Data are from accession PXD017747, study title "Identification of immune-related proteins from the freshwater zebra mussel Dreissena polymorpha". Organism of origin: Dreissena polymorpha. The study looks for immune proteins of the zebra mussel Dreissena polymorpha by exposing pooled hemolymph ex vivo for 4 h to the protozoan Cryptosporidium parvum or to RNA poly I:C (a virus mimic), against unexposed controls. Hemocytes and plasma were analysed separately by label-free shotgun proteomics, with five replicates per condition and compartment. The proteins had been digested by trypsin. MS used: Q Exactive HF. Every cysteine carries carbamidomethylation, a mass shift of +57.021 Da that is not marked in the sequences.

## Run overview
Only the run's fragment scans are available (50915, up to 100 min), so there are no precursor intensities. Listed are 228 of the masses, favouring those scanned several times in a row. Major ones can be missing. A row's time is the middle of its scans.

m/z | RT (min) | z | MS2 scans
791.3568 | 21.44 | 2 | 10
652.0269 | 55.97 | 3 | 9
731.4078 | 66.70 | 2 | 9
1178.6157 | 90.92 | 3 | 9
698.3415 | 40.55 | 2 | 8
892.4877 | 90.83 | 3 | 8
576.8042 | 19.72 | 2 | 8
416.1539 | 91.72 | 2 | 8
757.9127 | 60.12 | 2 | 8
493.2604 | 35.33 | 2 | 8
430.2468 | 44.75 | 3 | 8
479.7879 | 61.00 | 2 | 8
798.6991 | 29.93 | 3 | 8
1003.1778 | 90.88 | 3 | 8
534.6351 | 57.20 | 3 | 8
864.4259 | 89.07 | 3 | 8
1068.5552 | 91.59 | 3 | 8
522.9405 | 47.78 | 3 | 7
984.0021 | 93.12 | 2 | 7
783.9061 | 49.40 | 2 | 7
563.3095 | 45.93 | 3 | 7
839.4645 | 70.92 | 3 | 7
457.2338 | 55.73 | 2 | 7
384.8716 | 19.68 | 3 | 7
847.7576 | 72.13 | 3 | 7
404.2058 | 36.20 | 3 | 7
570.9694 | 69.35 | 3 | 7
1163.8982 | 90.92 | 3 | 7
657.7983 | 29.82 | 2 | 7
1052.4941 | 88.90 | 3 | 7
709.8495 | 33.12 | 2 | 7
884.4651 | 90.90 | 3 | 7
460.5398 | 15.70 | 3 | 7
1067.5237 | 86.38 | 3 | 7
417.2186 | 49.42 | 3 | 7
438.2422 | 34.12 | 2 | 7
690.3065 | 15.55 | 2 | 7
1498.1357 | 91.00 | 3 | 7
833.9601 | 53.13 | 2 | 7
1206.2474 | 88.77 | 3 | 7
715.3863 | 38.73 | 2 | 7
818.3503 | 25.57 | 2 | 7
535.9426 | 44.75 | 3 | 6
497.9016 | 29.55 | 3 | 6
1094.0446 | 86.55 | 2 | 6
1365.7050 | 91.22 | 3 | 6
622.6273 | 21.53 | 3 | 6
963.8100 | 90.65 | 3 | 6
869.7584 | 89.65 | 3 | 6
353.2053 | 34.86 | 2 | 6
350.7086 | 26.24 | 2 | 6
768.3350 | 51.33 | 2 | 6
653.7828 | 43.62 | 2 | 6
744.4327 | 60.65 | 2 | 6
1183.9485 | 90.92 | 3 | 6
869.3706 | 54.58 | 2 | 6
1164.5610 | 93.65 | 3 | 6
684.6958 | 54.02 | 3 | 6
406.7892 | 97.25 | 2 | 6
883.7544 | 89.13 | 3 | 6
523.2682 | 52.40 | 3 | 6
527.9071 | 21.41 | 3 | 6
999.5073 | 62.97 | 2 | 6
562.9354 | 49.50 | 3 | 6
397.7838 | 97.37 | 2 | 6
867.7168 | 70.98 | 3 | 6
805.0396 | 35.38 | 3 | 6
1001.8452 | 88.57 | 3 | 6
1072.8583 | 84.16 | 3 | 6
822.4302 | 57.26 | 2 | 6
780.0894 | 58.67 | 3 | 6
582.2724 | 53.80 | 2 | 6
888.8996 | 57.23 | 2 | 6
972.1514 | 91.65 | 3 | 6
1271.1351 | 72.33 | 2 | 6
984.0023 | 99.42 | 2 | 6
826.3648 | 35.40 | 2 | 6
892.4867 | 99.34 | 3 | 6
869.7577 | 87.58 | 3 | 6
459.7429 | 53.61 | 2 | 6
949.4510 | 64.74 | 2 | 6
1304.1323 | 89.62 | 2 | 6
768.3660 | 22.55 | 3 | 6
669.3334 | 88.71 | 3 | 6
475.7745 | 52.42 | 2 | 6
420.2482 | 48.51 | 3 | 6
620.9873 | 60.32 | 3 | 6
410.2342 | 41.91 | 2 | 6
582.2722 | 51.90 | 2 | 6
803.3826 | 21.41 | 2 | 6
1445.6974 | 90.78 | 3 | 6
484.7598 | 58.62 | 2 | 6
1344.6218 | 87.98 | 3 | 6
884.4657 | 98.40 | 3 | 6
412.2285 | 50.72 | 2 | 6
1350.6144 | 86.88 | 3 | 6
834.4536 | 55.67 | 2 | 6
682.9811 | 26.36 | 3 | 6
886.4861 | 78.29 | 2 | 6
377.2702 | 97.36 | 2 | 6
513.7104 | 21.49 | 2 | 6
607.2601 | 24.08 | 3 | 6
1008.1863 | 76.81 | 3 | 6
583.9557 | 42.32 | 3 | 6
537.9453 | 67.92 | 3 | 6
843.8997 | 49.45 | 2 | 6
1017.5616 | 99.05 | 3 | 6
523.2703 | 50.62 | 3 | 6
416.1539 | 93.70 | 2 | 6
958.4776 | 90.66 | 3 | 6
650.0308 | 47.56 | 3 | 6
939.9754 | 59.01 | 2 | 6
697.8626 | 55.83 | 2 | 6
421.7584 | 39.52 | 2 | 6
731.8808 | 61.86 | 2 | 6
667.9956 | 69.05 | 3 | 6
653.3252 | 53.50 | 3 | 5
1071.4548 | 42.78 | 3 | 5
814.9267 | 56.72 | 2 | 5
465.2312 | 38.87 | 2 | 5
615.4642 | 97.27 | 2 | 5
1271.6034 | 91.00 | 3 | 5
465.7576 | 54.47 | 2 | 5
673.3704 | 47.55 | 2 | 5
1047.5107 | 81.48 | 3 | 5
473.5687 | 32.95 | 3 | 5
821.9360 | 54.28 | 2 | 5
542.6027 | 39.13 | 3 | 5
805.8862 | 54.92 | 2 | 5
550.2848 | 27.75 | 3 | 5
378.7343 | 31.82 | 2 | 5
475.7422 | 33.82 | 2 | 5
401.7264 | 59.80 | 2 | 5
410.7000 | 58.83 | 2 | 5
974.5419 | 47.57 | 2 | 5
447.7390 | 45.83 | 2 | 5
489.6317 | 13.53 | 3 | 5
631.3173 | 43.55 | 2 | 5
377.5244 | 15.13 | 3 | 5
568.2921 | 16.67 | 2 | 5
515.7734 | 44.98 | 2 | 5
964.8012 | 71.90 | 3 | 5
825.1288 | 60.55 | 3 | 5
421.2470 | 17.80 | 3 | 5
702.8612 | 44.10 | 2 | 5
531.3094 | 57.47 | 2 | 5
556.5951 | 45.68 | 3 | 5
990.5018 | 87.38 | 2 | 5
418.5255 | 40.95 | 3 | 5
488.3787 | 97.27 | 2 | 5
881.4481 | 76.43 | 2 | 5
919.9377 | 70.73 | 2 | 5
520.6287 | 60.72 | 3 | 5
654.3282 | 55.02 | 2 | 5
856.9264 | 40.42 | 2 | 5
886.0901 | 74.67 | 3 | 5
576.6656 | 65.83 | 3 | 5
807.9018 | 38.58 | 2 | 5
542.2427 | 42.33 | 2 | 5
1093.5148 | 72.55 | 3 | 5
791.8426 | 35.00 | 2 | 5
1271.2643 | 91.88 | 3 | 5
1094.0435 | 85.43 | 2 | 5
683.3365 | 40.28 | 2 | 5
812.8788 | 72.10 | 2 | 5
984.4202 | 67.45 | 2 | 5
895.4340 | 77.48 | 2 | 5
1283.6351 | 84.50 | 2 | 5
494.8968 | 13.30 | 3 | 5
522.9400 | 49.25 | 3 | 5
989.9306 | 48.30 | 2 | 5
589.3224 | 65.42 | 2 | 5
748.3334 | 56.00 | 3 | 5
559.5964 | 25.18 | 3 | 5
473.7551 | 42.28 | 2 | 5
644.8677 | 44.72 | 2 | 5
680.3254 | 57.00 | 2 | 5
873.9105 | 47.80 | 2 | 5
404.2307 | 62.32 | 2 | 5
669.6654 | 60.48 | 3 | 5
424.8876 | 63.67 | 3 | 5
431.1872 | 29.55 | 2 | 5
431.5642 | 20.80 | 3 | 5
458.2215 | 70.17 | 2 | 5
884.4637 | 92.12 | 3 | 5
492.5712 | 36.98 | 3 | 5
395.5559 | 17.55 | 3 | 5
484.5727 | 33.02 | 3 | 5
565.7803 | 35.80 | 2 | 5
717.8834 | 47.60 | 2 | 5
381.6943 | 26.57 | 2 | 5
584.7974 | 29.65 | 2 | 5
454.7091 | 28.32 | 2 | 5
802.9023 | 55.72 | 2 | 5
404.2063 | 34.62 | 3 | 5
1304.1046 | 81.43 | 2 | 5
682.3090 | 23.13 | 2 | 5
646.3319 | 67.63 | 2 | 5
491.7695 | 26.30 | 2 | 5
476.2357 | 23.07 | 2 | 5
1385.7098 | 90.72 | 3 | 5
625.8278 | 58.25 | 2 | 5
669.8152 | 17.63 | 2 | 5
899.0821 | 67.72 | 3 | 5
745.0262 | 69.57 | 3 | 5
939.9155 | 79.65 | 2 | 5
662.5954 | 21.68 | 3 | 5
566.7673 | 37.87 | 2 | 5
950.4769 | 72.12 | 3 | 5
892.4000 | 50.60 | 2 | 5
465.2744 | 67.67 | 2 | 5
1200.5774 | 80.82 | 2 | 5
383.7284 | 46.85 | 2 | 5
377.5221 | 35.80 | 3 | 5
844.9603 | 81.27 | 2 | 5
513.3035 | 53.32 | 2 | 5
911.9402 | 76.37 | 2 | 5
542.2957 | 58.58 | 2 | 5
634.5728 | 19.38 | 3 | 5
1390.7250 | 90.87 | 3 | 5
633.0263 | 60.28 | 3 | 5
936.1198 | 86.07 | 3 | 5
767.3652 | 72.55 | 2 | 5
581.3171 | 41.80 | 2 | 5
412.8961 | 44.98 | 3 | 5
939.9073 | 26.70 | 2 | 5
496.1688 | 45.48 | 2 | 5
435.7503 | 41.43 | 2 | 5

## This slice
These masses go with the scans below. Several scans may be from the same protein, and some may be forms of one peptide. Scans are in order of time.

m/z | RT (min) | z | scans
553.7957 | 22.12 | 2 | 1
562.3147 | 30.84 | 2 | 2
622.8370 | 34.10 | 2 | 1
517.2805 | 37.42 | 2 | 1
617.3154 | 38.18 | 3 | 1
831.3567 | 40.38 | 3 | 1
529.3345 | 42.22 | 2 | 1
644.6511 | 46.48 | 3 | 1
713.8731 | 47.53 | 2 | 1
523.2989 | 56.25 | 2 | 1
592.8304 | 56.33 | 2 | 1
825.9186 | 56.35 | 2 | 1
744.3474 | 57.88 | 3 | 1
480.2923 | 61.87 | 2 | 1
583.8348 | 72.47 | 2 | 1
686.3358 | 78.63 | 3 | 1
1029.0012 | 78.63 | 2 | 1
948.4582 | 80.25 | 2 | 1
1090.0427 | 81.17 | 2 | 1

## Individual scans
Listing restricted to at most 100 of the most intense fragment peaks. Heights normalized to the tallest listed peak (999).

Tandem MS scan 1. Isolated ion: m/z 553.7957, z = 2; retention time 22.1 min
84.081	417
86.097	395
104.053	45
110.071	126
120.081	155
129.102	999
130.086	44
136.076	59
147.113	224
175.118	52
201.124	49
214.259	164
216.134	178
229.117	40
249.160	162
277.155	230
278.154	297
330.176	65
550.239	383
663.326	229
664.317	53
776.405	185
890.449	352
Possible peptides:
1. SKNLLGCTGR via the M+1 peak - 99%
Source protein: Vitellogenin domain-containing protein (DPMN_085284, A0A9D3YGL5)
Annotation: imm K-NH3 at 84.081 | imm L/I at 86.097 | y1 at 175.118 | b2 at 216.134 | b3 at 330.176 | y5 at 550.239 | y6 at 663.326 | y7 at 776.405 | y8 at 890.449

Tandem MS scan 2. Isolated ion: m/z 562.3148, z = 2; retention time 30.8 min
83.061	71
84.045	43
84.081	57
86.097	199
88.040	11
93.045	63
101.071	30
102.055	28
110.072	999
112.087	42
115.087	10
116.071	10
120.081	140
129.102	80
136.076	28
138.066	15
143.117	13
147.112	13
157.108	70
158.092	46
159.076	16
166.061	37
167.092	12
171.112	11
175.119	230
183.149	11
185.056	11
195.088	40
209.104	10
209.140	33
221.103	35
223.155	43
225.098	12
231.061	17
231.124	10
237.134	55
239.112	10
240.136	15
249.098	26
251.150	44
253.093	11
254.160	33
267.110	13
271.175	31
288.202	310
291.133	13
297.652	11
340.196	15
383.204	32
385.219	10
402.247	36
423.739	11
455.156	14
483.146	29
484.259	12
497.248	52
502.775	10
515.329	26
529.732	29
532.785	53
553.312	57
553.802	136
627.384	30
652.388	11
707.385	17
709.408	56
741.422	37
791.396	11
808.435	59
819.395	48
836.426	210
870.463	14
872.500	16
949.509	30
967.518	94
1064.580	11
Possible peptides:
1. RPENPIEIR - 99%
Source protein: Vitellogenin domain-containing protein (DPMN_085284, A0A9D3YGL5)
Annotation: imm E-H2O at 84.045 | imm L/I at 86.097 | imm E at 102.055 | imm R-NH3 at 112.087 | y1-H2O at 157.108 | y1-NH3 at 158.092 | y1 at 175.119 | b2-NH3 at 237.134 | b2 at 254.160 | y2-NH3 at 271.175 | y2 at 288.202 | b5 2+ at 297.652 | b3 at 383.204 | y8 2+ at 484.259 | b4 at 497.248 | precursor-H2O 2+ at 553.312 | precursor-NH3 2+ at 553.802 | y5 at 627.384 | b6 at 707.385 | y6 at 741.422 | a7 at 808.435 | b7-NH3 at 819.395 | b7 at 836.426 | y7 at 870.463 | b8 at 949.509 | y8 at 967.518

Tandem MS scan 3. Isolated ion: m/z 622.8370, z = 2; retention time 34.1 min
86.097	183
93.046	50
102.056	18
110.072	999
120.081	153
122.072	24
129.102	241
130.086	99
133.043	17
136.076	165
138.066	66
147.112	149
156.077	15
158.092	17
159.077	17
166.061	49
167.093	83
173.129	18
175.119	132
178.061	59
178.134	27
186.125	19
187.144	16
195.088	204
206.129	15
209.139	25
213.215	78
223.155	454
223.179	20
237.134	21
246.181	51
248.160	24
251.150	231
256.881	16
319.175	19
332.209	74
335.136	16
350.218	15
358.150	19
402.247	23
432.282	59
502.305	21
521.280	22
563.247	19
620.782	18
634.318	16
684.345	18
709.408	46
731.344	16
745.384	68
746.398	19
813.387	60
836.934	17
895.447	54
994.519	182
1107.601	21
Possible peptides:
1. HIVGNYEVSVK - 99%
Source protein: Vitellogenin domain-containing protein (DPMN_085284, A0A9D3YGL5)
Annotation: imm L/I at 86.097 | imm E at 102.056 | imm H at 110.072 | y1-H2O at 129.102 | y1-NH3 at 130.086 | imm Y at 136.076 | y1 at 147.112 | a2 at 223.155 | y2 at 246.181 | b2 at 251.150 | b3-H2O at 332.209 | internal-GNY at 335.136 | b3 at 350.218 | y4 at 432.282 | b5 at 521.280 | b6 at 684.345 | b7 at 813.387 | y8 at 895.447 | y9 at 994.519 | y10 at 1107.601

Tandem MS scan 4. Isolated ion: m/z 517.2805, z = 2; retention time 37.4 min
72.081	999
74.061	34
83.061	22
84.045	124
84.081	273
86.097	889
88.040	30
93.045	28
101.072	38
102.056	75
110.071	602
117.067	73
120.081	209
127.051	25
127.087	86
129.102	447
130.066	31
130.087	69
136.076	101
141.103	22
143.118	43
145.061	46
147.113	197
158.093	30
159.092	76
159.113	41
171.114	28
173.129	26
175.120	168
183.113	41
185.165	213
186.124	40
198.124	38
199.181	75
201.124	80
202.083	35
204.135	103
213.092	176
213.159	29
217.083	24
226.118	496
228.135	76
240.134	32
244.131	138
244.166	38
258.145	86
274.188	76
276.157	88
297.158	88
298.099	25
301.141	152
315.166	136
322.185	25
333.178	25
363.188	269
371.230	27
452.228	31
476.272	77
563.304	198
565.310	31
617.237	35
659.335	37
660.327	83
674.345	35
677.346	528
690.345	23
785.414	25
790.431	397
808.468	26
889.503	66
Possible peptides:
1. GSVINSLSEK - 99%
Source protein: Vitellogenin domain-containing protein (DPMN_085284, A0A9D3YGL5)
Annotation: imm V at 72.081 | imm E-H2O at 84.045 | imm K-NH3 at 84.081 | imm L/I at 86.097 | imm E at 102.056 | a2 at 117.067 | b2-H2O at 127.051 | y1-H2O at 129.102 | y1-NH3 at 130.087 | b2 at 145.061 | y1 at 147.113 | internal-SL-CO at 173.129 | internal-SL-H2O at 183.113 | internal-VI-CO at 185.165 | internal-SL at 201.124 | internal-NS at 202.083 | internal-VI at 213.159 | internal-SE at 217.083 | b3-H2O at 226.118 | internal-IN at 228.135 | b3 at 244.131 | y2-H2O at 258.145 | y2 at 276.157 | internal-INS-H2O at 297.158 | internal-INS at 315.166 | y3 at 363.188 | y4 at 476.272 | y5 at 563.304 | y6-H2O at 659.335 | y6-NH3 at 660.327 | y6 at 677.346 | y7 at 790.431 | y8 at 889.503

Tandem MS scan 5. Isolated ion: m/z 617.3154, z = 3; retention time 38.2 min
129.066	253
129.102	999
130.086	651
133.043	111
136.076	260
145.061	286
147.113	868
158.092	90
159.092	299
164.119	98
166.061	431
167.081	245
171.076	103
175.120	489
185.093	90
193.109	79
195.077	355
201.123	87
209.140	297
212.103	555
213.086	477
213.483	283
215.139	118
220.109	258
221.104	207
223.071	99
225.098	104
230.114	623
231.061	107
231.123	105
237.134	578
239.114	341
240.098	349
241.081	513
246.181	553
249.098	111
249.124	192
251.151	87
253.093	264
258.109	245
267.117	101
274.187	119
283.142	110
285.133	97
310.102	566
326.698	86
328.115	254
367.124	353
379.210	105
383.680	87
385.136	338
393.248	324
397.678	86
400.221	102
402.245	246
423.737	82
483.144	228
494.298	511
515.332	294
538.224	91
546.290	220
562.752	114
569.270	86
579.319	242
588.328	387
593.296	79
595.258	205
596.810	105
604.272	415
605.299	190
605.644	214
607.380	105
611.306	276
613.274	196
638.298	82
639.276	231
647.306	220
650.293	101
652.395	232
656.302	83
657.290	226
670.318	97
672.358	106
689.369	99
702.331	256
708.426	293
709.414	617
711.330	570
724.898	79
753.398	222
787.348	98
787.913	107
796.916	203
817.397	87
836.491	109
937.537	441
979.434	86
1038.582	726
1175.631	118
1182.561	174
Possible peptides:
1. QESGATTHTTQTLTFVK - 99%
Source protein: Vitellogenin domain-containing protein (DPMN_085284, A0A9D3YGL5)
Annotation: y1-H2O at 129.102 | y1-NH3 at 130.086 | y1 at 147.113 | a2 at 230.114 | b2-H2O at 240.098 | b2-NH3 at 241.081 | y2 at 246.181 | b2 at 258.109 | b3-NH3 at 328.115 | b4-NH3 at 385.136 | y3 at 393.248 | b8-H2O 2+ at 397.678 | y4 at 494.298 | b11-H2O 2+ at 562.752 | y10-H2O 2+ at 579.319 | y10 2+ at 588.328 | y5 at 607.380 | precursor-H2O 3+ at 611.306 | b12-H2O 2+ at 613.274 | b7-H2O at 657.290 | b13-NH3 2+ at 670.318 | y12 2+ at 689.369 | y6 at 708.426 | y13 2+ at 724.898 | y14 2+ at 753.398 | y15-H2O 2+ at 787.913 | y15 2+ at 796.916 | y7 at 836.491 | y8 at 937.537 | y9 at 1038.582 | y10 at 1175.631

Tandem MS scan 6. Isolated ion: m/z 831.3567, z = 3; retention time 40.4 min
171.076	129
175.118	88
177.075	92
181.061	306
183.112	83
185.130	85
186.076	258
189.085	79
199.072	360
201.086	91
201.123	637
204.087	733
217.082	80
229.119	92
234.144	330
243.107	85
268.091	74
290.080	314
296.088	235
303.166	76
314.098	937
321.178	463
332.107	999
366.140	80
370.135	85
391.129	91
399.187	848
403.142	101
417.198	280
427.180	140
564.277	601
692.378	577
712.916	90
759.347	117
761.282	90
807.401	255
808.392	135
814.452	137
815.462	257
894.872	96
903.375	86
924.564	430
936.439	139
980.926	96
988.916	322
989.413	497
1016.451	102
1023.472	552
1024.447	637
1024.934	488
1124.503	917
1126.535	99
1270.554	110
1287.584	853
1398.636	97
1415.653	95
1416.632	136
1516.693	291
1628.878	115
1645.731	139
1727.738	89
Possible peptides:
1. ESDIAGNCETQYTSEDKGWSSK - 99%
Source protein: Vitellogenin domain-containing protein (DPMN_085284, A0A9D3YGL5)
Annotation: internal-IA at 185.130 | a2 at 189.085 | b2-H2O at 199.072 | internal-DI-CO at 201.123 | b2 at 217.082 | internal-DI at 229.119 | y2 at 234.144 | internal-AGN at 243.107 | internal-CE at 290.080 | y3-H2O at 303.166 | b3-H2O at 314.098 | y3 at 321.178 | b3 at 332.107 | internal-CET at 391.129 | internal-AGNC at 403.142 | b4-H2O at 427.180 | y5 at 564.277 | y6 at 692.378 | y7 at 807.401 | y15-NH3 2+ at 894.872 | y15 2+ at 903.375 | y8 at 936.439 | y17 2+ at 988.916 | y17 2+ isotope at 989.413 | y9 at 1023.472 | y18 2+ at 1024.447 | y10 at 1124.503 | y11-NH3 at 1270.554 | y11 at 1287.584 | y12-NH3 at 1398.636 | y12 at 1415.653 | y13 at 1516.693 | y14 at 1645.731

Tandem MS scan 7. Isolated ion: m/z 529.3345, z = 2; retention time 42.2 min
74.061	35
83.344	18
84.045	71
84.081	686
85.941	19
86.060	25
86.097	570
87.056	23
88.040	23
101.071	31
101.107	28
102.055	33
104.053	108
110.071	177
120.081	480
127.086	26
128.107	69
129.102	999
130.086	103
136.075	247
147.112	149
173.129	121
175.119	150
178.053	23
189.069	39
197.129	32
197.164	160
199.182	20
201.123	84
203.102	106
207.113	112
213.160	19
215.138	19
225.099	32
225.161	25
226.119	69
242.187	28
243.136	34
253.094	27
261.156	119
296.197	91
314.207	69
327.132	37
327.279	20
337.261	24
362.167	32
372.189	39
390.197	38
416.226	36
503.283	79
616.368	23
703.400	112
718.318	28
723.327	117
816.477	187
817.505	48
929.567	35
Possible peptides:
1. KIISLLENK - 99%
Source protein: Vitellogenin domain-containing protein (DPMN_085284, A0A9D3YGL5)
Annotation: imm E-H2O at 84.045 | imm K-NH3 at 84.081 | imm L/I at 86.097 | imm N at 87.056 | a1 at 101.107 | imm E at 102.055 | y1-H2O at 129.102 | y1-NH3 at 130.086 | y1 at 147.112 | b2-NH3 at 225.161 | b2 at 242.187 | y2 at 261.156 | internal-IIS-H2O at 296.197 | internal-IIS at 314.207 | a3 at 327.279 | b3-H2O at 337.261 | y3-H2O at 372.189 | y3 at 390.197 | y4 at 503.283 | y5 at 616.368 | y6 at 703.400 | y7 at 816.477 | y8 at 929.567

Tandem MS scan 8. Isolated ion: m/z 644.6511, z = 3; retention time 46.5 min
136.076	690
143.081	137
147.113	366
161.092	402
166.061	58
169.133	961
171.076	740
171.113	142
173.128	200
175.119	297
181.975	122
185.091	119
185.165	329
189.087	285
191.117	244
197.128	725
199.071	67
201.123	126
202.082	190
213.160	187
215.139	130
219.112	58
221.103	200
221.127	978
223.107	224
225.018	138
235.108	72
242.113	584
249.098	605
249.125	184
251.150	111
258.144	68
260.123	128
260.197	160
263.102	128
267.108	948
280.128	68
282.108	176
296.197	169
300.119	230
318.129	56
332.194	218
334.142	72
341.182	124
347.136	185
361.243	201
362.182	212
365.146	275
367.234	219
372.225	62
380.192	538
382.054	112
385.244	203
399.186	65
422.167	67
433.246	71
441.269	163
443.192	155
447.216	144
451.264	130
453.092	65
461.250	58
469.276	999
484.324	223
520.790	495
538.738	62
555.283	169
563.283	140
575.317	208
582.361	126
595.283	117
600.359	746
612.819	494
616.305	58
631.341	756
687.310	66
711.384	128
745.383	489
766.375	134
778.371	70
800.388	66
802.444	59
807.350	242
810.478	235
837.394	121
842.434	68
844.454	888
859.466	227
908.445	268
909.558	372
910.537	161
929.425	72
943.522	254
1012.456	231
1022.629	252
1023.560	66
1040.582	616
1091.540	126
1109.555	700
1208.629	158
Possible peptides:
1. TSAFDTTVSYGNIKDANK - 99%
Source protein: Vitellogenin domain-containing protein (DPMN_085284, A0A9D3YGL5)
Annotation: imm Y at 136.076 | y1 at 147.113 | a2 at 161.092 | b2-H2O at 171.076 | b2 at 189.087 | b3-H2O at 242.113 | b3 at 260.123 | internal-DTT-H2O at 300.119 | internal-DTT at 318.129 | y3 at 332.194 | internal-AFD at 334.142 | internal-SYGN at 422.167 | y4 at 447.216 | y10 2+ at 555.283 | y5 at 575.317 | y7 at 802.444 | y8-NH3 at 842.434 | y8 at 859.466 | y10-H2O at 1091.540 | y10 at 1109.555 | y11 at 1208.629
Likely co-fragmented peptide: TFPVVNPTTGQK, 2+, precursor 644.85. Ions: b2 at 249.125 | y6 at 631.341 | y7 at 745.383 | y8 at 844.454 | y9 at 943.522 | y10 at 1040.582

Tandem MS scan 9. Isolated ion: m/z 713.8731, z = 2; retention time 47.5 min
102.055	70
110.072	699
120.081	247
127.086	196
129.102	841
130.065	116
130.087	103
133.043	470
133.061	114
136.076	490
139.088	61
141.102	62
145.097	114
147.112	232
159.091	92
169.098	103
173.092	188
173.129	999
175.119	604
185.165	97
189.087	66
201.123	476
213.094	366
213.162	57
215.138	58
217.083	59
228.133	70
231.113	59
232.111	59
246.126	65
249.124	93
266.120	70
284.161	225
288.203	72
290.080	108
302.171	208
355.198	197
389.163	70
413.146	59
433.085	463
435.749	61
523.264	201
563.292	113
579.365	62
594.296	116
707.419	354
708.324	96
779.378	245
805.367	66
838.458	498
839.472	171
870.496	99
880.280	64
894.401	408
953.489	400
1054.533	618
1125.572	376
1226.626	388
Possible peptides:
1. SLTATDMGALYKR - 99%
Source protein: Vitellogenin domain-containing protein (DPMN_085284, A0A9D3YGL5)
Annotation: imm Y at 136.076 | internal-TA-CO at 145.097 | internal-TA at 173.092 | a2 at 173.129 | y1 at 175.119 | internal-TD-CO at 189.087 | b2 at 201.123 | internal-LT at 215.138 | internal-TD at 217.083 | b3-H2O at 284.161 | b3 at 302.171 | b4-H2O at 355.198 | internal-TATD at 389.163 | y10 2+ at 563.292 | y4 at 579.365 | y6 at 707.419 | y7 at 838.458 | y8 at 953.489 | y9 at 1054.533 | y10 at 1125.572 | y11 at 1226.626

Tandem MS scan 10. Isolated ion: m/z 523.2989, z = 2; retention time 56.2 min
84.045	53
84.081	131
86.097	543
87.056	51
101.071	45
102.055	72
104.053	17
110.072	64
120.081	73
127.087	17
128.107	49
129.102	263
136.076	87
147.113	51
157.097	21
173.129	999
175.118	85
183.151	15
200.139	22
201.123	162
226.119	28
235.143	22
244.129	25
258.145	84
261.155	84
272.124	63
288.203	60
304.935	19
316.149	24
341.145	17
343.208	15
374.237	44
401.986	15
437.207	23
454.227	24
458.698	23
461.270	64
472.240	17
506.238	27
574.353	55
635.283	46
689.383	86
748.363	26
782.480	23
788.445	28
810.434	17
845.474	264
Possible peptides:
1. SIGVDLSLNK - 99%
Source protein: Vitellogenin domain-containing protein (DPMN_085284, A0A9D3YGL5)
Annotation: imm K-NH3 at 84.081 | imm L/I at 86.097 | imm N at 87.056 | y1-H2O at 129.102 | y1 at 147.113 | internal-GV at 157.097 | a2 at 173.129 | b2 at 201.123 | y2-NH3 at 244.129 | b3 at 258.145 | y2 at 261.155 | internal-GVD at 272.124 | internal-DLS at 316.149 | y3 at 374.237 | b5-H2O at 454.227 | y4 at 461.270 | b5 at 472.240 | y5 at 574.353 | y6 at 689.383 | y7 at 788.445 | y8 at 845.474

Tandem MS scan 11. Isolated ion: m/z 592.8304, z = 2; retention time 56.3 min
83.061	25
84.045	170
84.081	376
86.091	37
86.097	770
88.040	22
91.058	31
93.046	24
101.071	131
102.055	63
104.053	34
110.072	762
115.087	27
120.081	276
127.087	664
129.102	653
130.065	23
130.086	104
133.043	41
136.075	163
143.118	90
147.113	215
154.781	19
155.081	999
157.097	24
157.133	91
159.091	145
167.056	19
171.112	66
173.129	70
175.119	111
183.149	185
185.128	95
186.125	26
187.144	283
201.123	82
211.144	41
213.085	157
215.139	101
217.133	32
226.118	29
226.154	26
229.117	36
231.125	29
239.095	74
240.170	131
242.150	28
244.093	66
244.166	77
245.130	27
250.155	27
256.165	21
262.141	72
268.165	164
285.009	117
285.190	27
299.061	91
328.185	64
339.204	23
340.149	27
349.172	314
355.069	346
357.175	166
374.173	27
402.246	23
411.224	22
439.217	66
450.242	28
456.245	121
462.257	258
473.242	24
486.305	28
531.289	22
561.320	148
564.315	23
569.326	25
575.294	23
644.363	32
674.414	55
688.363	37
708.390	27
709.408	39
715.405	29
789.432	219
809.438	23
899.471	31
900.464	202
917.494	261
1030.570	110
Possible peptides:
1. GPIQDIVISDK - 99%
Source protein: Vitellogenin domain-containing protein (DPMN_085284, A0A9D3YGL5)
Annotation: imm Q-NH3 at 84.045 | imm K-NH3 at 84.081 | imm L/I at 86.097 | imm D at 88.040 | imm Q at 101.071 | a2 at 127.087 | y1-H2O at 129.102 | y1-NH3 at 130.086 | y1 at 147.113 | b2 at 155.081 | internal-IS-CO at 173.129 | internal-PI-CO at 183.149 | internal-IS at 201.123 | internal-PI at 211.144 | internal-DI at 229.117 | a3 at 240.170 | internal-IQ at 242.150 | internal-QD at 244.093 | b3-H2O at 250.155 | y2 at 262.141 | b3 at 268.165 | internal-DIV at 328.185 | internal-PIQ at 339.204 | y3 at 349.172 | internal-IQD at 357.175 | y8-H2O 2+ at 450.242 | internal-QDIV at 456.245 | y4 at 462.257 | y5 at 561.320 | y10 2+ at 564.315 | y6 at 674.414 | y7 at 789.432 | y8-H2O at 899.471 | y8-NH3 at 900.464 | y8 at 917.494 | y9 at 1030.570

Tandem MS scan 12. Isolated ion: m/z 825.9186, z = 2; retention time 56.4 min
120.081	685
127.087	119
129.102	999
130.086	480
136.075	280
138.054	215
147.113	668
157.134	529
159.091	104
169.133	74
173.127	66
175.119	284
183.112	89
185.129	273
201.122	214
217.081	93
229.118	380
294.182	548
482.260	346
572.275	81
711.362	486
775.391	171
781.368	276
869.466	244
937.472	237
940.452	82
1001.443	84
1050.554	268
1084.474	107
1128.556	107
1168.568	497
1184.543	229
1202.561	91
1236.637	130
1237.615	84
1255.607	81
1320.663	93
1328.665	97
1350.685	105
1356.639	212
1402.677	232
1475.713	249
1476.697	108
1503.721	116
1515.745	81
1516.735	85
Possible peptides:
1. IDANWIRPSDSTFK via the M+1 peak - 99%
Source protein: Vitellogenin domain-containing protein (DPMN_085284, A0A9D3YGL5)
Annotation: imm F at 120.081 | y1-H2O at 129.102 | y1-NH3 at 130.086 | y1 at 147.113 | imm W at 159.091 | a2 at 201.122 | b2 at 229.118 | y2 at 294.182 | y4 at 482.260 | y12 2+ at 711.362 | y7 at 781.368 | b7 at 869.466 | y8 at 937.472 | y9 at 1050.554 | b10 at 1168.568 | y10 at 1236.637 | b11 at 1255.607 | a12 at 1328.665 | y11 at 1350.685 | b12 at 1356.639 | b13 at 1503.721

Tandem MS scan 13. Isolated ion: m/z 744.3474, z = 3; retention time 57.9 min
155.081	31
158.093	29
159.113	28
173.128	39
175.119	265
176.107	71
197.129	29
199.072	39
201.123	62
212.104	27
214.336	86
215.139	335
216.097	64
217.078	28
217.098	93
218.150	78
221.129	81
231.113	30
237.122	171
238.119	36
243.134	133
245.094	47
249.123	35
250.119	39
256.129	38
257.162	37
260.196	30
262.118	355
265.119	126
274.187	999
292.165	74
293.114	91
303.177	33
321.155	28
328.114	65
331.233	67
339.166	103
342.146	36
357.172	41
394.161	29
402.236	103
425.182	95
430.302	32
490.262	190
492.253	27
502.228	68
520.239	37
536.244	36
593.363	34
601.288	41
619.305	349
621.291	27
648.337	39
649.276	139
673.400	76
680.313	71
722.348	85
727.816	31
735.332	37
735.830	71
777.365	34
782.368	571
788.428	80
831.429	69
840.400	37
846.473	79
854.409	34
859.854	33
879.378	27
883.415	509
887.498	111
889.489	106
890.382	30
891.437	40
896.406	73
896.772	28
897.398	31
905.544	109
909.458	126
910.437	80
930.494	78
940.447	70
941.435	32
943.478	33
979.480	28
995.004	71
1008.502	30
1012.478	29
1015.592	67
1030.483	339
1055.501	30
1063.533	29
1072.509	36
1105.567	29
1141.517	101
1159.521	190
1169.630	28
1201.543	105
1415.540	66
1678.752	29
Possible peptides:
1. FNYKPGTTYEFTYETDVR - 99%
Source protein: Vitellogenin domain-containing protein (DPMN_085284, A0A9D3YGL5)
Annotation: internal-PG at 155.081 | y1-NH3 at 158.093 | y1 at 175.119 | internal-FT-CO at 221.129 | internal-FT-H2O at 231.113 | y4-NH3 2+ at 237.122 | internal-PGT-H2O at 238.119 | b2-NH3 at 245.094 | internal-FT at 249.123 | internal-PGT at 256.129 | y2-NH3 at 257.162 | b2 at 262.118 | internal-TY at 265.119 | y2 at 274.187 | internal-YK at 292.165 | internal-YE at 293.114 | internal-TYE at 394.161 | b3 at 425.182 | y4 at 490.262 | internal-PGTTY at 520.239 | y5 at 619.305 | y6 at 782.368 | y7 at 883.415 | b8-H2O at 891.437 | y8-H2O at 1012.478 | y8 at 1030.483 | b9 at 1072.509 | y9-H2O at 1141.517 | y9 at 1159.521 | b10 at 1201.543 | y14 at 1678.752

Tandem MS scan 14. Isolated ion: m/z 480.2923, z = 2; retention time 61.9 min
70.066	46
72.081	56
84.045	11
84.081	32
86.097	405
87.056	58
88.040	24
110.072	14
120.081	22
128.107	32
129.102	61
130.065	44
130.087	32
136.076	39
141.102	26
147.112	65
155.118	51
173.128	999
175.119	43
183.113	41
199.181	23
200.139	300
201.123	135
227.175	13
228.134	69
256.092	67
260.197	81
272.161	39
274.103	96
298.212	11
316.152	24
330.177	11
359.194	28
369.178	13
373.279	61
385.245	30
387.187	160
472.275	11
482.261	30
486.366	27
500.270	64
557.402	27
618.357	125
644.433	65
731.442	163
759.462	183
Possible peptides:
1. SLDSALLLK - 99%
Source protein: Vitellogenin domain-containing protein (DPMN_085284, A0A9D3YGL5)
Annotation: imm K-NH3 at 84.081 | imm L/I at 86.097 | imm D at 88.040 | y1-H2O at 129.102 | y1-NH3 at 130.087 | y1 at 147.112 | a2 at 173.128 | b2-H2O at 183.113 | internal-LL-CO at 199.181 | b2 at 201.123 | internal-LL at 227.175 | internal-DSA-H2O at 256.092 | y2 at 260.197 | internal-SAL at 272.161 | internal-DSA at 274.103 | internal-ALL at 298.212 | b3 at 316.152 | y3 at 373.279 | internal-SALL at 385.245 | internal-LDSA at 387.187 | y4 at 486.366 | y5 at 557.402 | y6 at 644.433 | y7 at 759.462

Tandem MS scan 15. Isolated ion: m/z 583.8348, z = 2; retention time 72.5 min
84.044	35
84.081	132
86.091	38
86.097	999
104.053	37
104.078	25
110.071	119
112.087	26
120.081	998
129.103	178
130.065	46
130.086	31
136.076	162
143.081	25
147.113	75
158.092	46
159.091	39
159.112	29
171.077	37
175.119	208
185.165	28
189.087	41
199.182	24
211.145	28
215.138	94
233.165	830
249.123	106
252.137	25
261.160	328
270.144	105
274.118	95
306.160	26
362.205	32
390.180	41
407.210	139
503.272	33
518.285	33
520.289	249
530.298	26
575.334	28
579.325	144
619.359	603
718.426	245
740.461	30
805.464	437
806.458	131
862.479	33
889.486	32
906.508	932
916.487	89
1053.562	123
Possible peptides:
1. LFTSVVLTMR - 99%
Source protein: Vitellogenin domain-containing protein (DPMN_085284, A0A9D3YGL5)
Annotation: imm L/I at 86.097 | imm M at 104.053 | imm R-NH3 at 112.087 | imm F at 120.081 | y1-NH3 at 158.092 | internal-TS-H2O at 171.077 | y1 at 175.119 | internal-TS at 189.087 | internal-LT at 215.138 | a2 at 233.165 | internal-FT at 249.123 | b2 at 261.160 | y2 at 306.160 | b3 at 362.205 | y3-NH3 at 390.180 | y3 at 407.210 | y4-NH3 at 503.272 | y9-H2O 2+ at 518.285 | y4 at 520.289 | b5-H2O at 530.298 | y5 at 619.359 | y6 at 718.426 | y7 at 805.464 | y8-NH3 at 889.486 | y8 at 906.508 | y9 at 1053.562

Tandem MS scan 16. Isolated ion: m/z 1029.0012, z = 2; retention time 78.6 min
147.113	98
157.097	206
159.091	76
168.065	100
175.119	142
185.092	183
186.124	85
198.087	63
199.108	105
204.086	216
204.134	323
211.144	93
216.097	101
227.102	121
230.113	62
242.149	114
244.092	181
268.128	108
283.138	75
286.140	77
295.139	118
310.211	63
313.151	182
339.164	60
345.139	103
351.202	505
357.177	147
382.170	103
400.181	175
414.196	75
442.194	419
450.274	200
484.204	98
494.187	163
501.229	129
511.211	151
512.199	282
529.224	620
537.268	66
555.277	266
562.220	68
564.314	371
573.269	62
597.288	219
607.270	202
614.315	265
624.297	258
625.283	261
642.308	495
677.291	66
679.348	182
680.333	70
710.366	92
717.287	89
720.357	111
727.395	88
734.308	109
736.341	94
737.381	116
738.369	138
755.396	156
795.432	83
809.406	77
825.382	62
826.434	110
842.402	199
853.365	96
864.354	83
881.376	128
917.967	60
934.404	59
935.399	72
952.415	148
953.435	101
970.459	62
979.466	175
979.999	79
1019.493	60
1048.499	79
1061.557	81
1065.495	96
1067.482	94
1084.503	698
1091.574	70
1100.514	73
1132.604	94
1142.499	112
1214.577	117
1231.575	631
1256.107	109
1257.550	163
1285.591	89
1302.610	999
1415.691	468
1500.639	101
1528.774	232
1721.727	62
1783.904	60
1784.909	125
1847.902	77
Possible peptides:
1. SPTNELIAFGGQYDNVFGK - 99%
Source protein: Vitellogenin domain-containing protein (DPMN_085284, A0A9D3YGL5)
Annotation: y1 at 147.113 | a2 at 157.097 | b2 at 185.092 | y2-H2O at 186.124 | internal-TN-H2O at 198.087 | internal-PT at 199.108 | y2 at 204.134 | internal-TN at 216.097 | internal-NE at 244.092 | b3-H2O at 268.128 | b3 at 286.140 | internal-PTN-H2O at 295.139 | internal-PTN at 313.151 | internal-NEL-H2O at 339.164 | internal-TNE at 345.139 | y3 at 351.202 | internal-NEL at 357.177 | b4-H2O at 382.170 | b4 at 400.181 | internal-PTNE at 442.194 | y4 at 450.274 | a5 at 501.229 | b5-H2O at 511.211 | b5-NH3 at 512.199 | b5 at 529.224 | internal-PTNEL at 555.277 | y5 at 564.314 | a6 at 614.315 | b6-H2O at 624.297 | b6-NH3 at 625.283 | b6 at 642.308 | a7 at 727.395 | b7-H2O at 737.381 | b7-NH3 at 738.369 | b7 at 755.396 | b8-NH3 at 809.406 | y7-NH3 at 825.382 | b8 at 826.434 | y7 at 842.402 | y8-NH3 at 953.435 | y8 at 970.459 | y10-NH3 at 1067.482 | y10 at 1084.503 | y11 at 1231.575 | y12-NH3 at 1285.591 | y12 at 1302.610 | y13 at 1415.691 | y14 at 1528.774

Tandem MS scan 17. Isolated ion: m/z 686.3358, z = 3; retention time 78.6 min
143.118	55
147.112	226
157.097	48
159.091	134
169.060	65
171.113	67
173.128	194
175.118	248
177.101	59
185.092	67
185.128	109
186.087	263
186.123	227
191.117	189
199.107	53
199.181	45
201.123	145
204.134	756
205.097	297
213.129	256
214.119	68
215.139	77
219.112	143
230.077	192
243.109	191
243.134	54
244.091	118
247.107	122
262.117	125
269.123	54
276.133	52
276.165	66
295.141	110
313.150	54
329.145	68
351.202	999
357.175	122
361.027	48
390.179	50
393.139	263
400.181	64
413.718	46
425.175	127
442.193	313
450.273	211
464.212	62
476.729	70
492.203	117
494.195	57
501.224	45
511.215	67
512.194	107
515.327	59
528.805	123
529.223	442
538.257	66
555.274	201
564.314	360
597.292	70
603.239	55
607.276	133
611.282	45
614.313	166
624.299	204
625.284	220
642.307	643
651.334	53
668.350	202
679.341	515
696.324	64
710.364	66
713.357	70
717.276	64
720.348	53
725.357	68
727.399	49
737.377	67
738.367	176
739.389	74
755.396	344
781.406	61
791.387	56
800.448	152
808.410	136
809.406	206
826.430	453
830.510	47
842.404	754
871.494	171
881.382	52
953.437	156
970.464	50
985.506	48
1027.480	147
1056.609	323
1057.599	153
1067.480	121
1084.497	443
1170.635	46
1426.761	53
The same neutral mass as scan 16, at another charge and at about the same time. Shared peaks include that scan's y1, y2, y3, y4, y5, y7, y8 and y10.
Possible peptides:
1. SPTNELIAFGGQYDNVFGK - 99%
Source protein: Vitellogenin domain-containing protein (DPMN_085284, A0A9D3YGL5)
Annotation: y1 at 147.112 | a2 at 157.097 | internal-PT-CO at 171.113 | internal-FG-CO at 177.101 | b2 at 185.092 | internal-IA at 185.128 | internal-GQ at 186.087 | y2-H2O at 186.123 | internal-AF-CO at 191.117 | internal-PT at 199.107 | y2 at 204.134 | internal-FG at 205.097 | internal-NV at 214.119 | internal-EL-CO at 215.139 | internal-AF at 219.112 | internal-DN at 230.077 | internal-GGQ at 243.109 | internal-EL at 243.134 | internal-NE at 244.091 | internal-FGG at 262.117 | internal-AFG at 276.133 | internal-PTN-H2O at 295.141 | internal-PTN at 313.150 | internal-DNV at 329.145 | y3 at 351.202 | internal-NEL at 357.175 | internal-FGGQ at 390.179 | internal-YDN at 393.139 | b4 at 400.181 | internal-PTNE at 442.193 | y4 at 450.273 | y8-H2O 2+ at 476.729 | b5-H2O at 511.215 | b5-NH3 at 512.194 | b5 at 529.223 | internal-PTNEL at 555.274 | y5 at 564.314 | y11-H2O 2+ at 607.276 | a6 at 614.313 | b6-H2O at 624.299 | b6-NH3 at 625.284 | b6 at 642.307 | y6 at 679.341 | a7 at 727.399 | b7-H2O at 737.377 | b7-NH3 at 738.367 | b7 at 755.396 | b8-H2O at 808.410 | b8-NH3 at 809.406 | b8 at 826.430 | y7 at 842.404 | y8-NH3 at 953.437 | y8 at 970.464 | y9 at 1027.480 | y10-NH3 at 1067.480 | y10 at 1084.497

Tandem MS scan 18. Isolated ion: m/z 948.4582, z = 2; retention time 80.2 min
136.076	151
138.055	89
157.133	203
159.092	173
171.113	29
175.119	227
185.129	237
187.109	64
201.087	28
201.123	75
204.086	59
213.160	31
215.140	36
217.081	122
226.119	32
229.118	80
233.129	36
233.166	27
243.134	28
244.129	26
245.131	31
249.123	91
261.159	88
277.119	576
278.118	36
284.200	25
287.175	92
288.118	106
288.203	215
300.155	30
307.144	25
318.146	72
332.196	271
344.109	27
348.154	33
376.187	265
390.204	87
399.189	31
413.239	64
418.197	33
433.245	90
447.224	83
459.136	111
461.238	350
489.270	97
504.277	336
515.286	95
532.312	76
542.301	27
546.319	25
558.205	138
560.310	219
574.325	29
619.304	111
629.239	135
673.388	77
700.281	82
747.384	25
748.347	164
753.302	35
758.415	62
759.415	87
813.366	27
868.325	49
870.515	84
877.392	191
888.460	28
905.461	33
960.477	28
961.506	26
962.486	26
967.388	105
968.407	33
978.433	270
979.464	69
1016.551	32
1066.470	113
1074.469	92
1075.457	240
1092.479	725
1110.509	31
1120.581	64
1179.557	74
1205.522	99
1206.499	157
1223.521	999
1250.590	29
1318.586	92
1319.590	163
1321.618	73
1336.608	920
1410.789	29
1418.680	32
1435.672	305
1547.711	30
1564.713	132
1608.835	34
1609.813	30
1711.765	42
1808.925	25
Possible peptides:
1. ALFEVLMNTEEDSEIR - 99%
Source protein: Vitellogenin domain-containing protein (DPMN_085284, A0A9D3YGL5)
Annotation: a2 at 157.133 | y1 at 175.119 | b2 at 185.129 | internal-EV-CO at 201.123 | internal-VL at 213.160 | internal-EI-CO at 215.140 | internal-SE at 217.081 | internal-EV at 229.118 | internal-LF-CO at 233.166 | internal-EI at 243.134 | internal-LM at 245.131 | internal-FE-CO at 249.123 | internal-LF at 261.159 | internal-FE at 277.119 | y2 at 288.203 | b3 at 332.196 | internal-FEV at 376.187 | internal-LFE at 390.204 | a4 at 433.245 | b4 at 461.238 | internal-LFEV at 489.270 | y4 at 504.277 | a5 at 532.312 | b5-H2O at 542.301 | b5 at 560.310 | y5 at 619.304 | b6 at 673.388 | y6 at 748.347 | y7 at 877.392 | y8 at 978.433 | y9-H2O at 1074.469 | y9-NH3 at 1075.457 | y9 at 1092.479 | y10-NH3 at 1206.499 | y10 at 1223.521 | y11-H2O at 1318.586 | y11-NH3 at 1319.590 | y11 at 1336.608 | y12 at 1435.672 | y13 at 1564.713

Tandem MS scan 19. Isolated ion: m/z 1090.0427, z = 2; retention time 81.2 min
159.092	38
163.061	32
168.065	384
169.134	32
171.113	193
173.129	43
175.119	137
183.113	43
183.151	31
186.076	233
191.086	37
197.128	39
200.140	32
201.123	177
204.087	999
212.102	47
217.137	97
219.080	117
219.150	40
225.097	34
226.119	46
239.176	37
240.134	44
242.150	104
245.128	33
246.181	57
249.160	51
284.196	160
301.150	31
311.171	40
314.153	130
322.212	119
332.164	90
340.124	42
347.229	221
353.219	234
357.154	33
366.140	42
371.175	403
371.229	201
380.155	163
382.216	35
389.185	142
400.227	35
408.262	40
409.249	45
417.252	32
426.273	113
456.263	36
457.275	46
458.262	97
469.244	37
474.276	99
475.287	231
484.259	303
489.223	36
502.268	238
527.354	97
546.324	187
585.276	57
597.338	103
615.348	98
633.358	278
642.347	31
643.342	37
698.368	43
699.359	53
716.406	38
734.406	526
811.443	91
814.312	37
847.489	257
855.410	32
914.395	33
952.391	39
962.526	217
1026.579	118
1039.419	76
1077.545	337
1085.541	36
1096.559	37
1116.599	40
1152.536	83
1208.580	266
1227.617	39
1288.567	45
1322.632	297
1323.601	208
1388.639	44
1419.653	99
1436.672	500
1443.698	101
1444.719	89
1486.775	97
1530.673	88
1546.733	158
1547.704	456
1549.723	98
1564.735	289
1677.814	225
Possible peptides:
1. GILSMIQNNMDDITSAQTVK - 99%
Source protein: Vitellogenin domain-containing protein (DPMN_085284, A0A9D3YGL5)
Annotation: b2 at 171.113 | internal-LS-CO at 173.129 | internal-LS-H2O at 183.113 | internal-SM-CO at 191.086 | internal-LS at 201.123 | internal-SM at 219.080 | internal-IQ at 242.150 | y2 at 246.181 | b3 at 284.196 | internal-AQT at 301.150 | internal-LSM-H2O at 314.153 | internal-LSM at 332.164 | y3 at 347.229 | b4-H2O at 353.219 | internal-QNN at 357.154 | b4 at 371.229 | y4-H2O at 457.275 | y4-NH3 at 458.262 | a5 at 474.276 | y4 at 475.287 | b5-H2O at 484.259 | b5 at 502.268 | y5 at 546.324 | b6-H2O at 597.338 | b6 at 615.348 | y6 at 633.358 | y7 at 734.406 | y8 at 847.489 | y9 at 962.526 | y10 at 1077.545 | y11 at 1208.580 | y12 at 1322.632 | y13-NH3 at 1419.653 | y13 at 1436.672 | b14 at 1546.733 | y14-NH3 at 1547.704 | y14 at 1564.735 | y15 at 1677.814

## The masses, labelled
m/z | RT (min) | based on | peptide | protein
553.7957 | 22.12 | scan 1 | SKNLLGCTGR via the M+1 peak | Vitellogenin domain-containing protein (A0A9D3YGL5)
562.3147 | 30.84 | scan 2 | RPENPIEIR | Vitellogenin domain-containing protein (A0A9D3YGL5)
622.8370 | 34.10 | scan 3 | HIVGNYEVSVK | Vitellogenin domain-containing protein (A0A9D3YGL5)
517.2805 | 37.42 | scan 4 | GSVINSLSEK | Vitellogenin domain-containing protein (A0A9D3YGL5)
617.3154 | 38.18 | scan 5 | QESGATTHTTQTLTFVK | Vitellogenin domain-containing protein (A0A9D3YGL5)
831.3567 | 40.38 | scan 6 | ESDIAGNCETQYTSEDKGWSSK | Vitellogenin domain-containing protein (A0A9D3YGL5)
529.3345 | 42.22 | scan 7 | KIISLLENK | Vitellogenin domain-containing protein (A0A9D3YGL5)
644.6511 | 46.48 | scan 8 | TSAFDTTVSYGNIKDANK | Vitellogenin domain-containing protein (A0A9D3YGL5)
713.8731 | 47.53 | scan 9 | SLTATDMGALYKR | Vitellogenin domain-containing protein (A0A9D3YGL5)
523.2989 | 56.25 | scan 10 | SIGVDLSLNK | Vitellogenin domain-containing protein (A0A9D3YGL5)
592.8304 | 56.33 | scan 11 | GPIQDIVISDK | Vitellogenin domain-containing protein (A0A9D3YGL5)
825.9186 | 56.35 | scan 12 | IDANWIRPSDSTFK via the M+1 peak | Vitellogenin domain-containing protein (A0A9D3YGL5)
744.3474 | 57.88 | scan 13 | FNYKPGTTYEFTYETDVR | Vitellogenin domain-containing protein (A0A9D3YGL5)
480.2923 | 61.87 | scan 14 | SLDSALLLK | Vitellogenin domain-containing protein (A0A9D3YGL5)
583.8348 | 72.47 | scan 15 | LFTSVVLTMR | Vitellogenin domain-containing protein (A0A9D3YGL5)
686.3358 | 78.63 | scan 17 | SPTNELIAFGGQYDNVFGK | Vitellogenin domain-containing protein (A0A9D3YGL5)
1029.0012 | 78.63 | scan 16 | SPTNELIAFGGQYDNVFGK | Vitellogenin domain-containing protein (A0A9D3YGL5)
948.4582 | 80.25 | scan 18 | ALFEVLMNTEEDSEIR | Vitellogenin domain-containing protein (A0A9D3YGL5)
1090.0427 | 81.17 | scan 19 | GILSMIQNNMDDITSAQTVK | Vitellogenin domain-containing protein (A0A9D3YGL5)

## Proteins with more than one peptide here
- Scans 1, 2, 3, 4, 5, 6, 7, 8, 9, 10, 11, 12, 13, 14, 15, 16, 17, 18 and 19: 18 peptides of Vitellogenin domain-containing protein (DPMN_085284, A0A9D3YGL5). These scans cover residues 18-28, 39-56, 148-189, 194-203, 261-277, 332-354, 462-470, 510-518, 536-551, 1013-1022, 1042-1051, 1176-1194, 1318-1335, 1381-1389, 1453-1466 and 1534-1544 of its 1638 residues.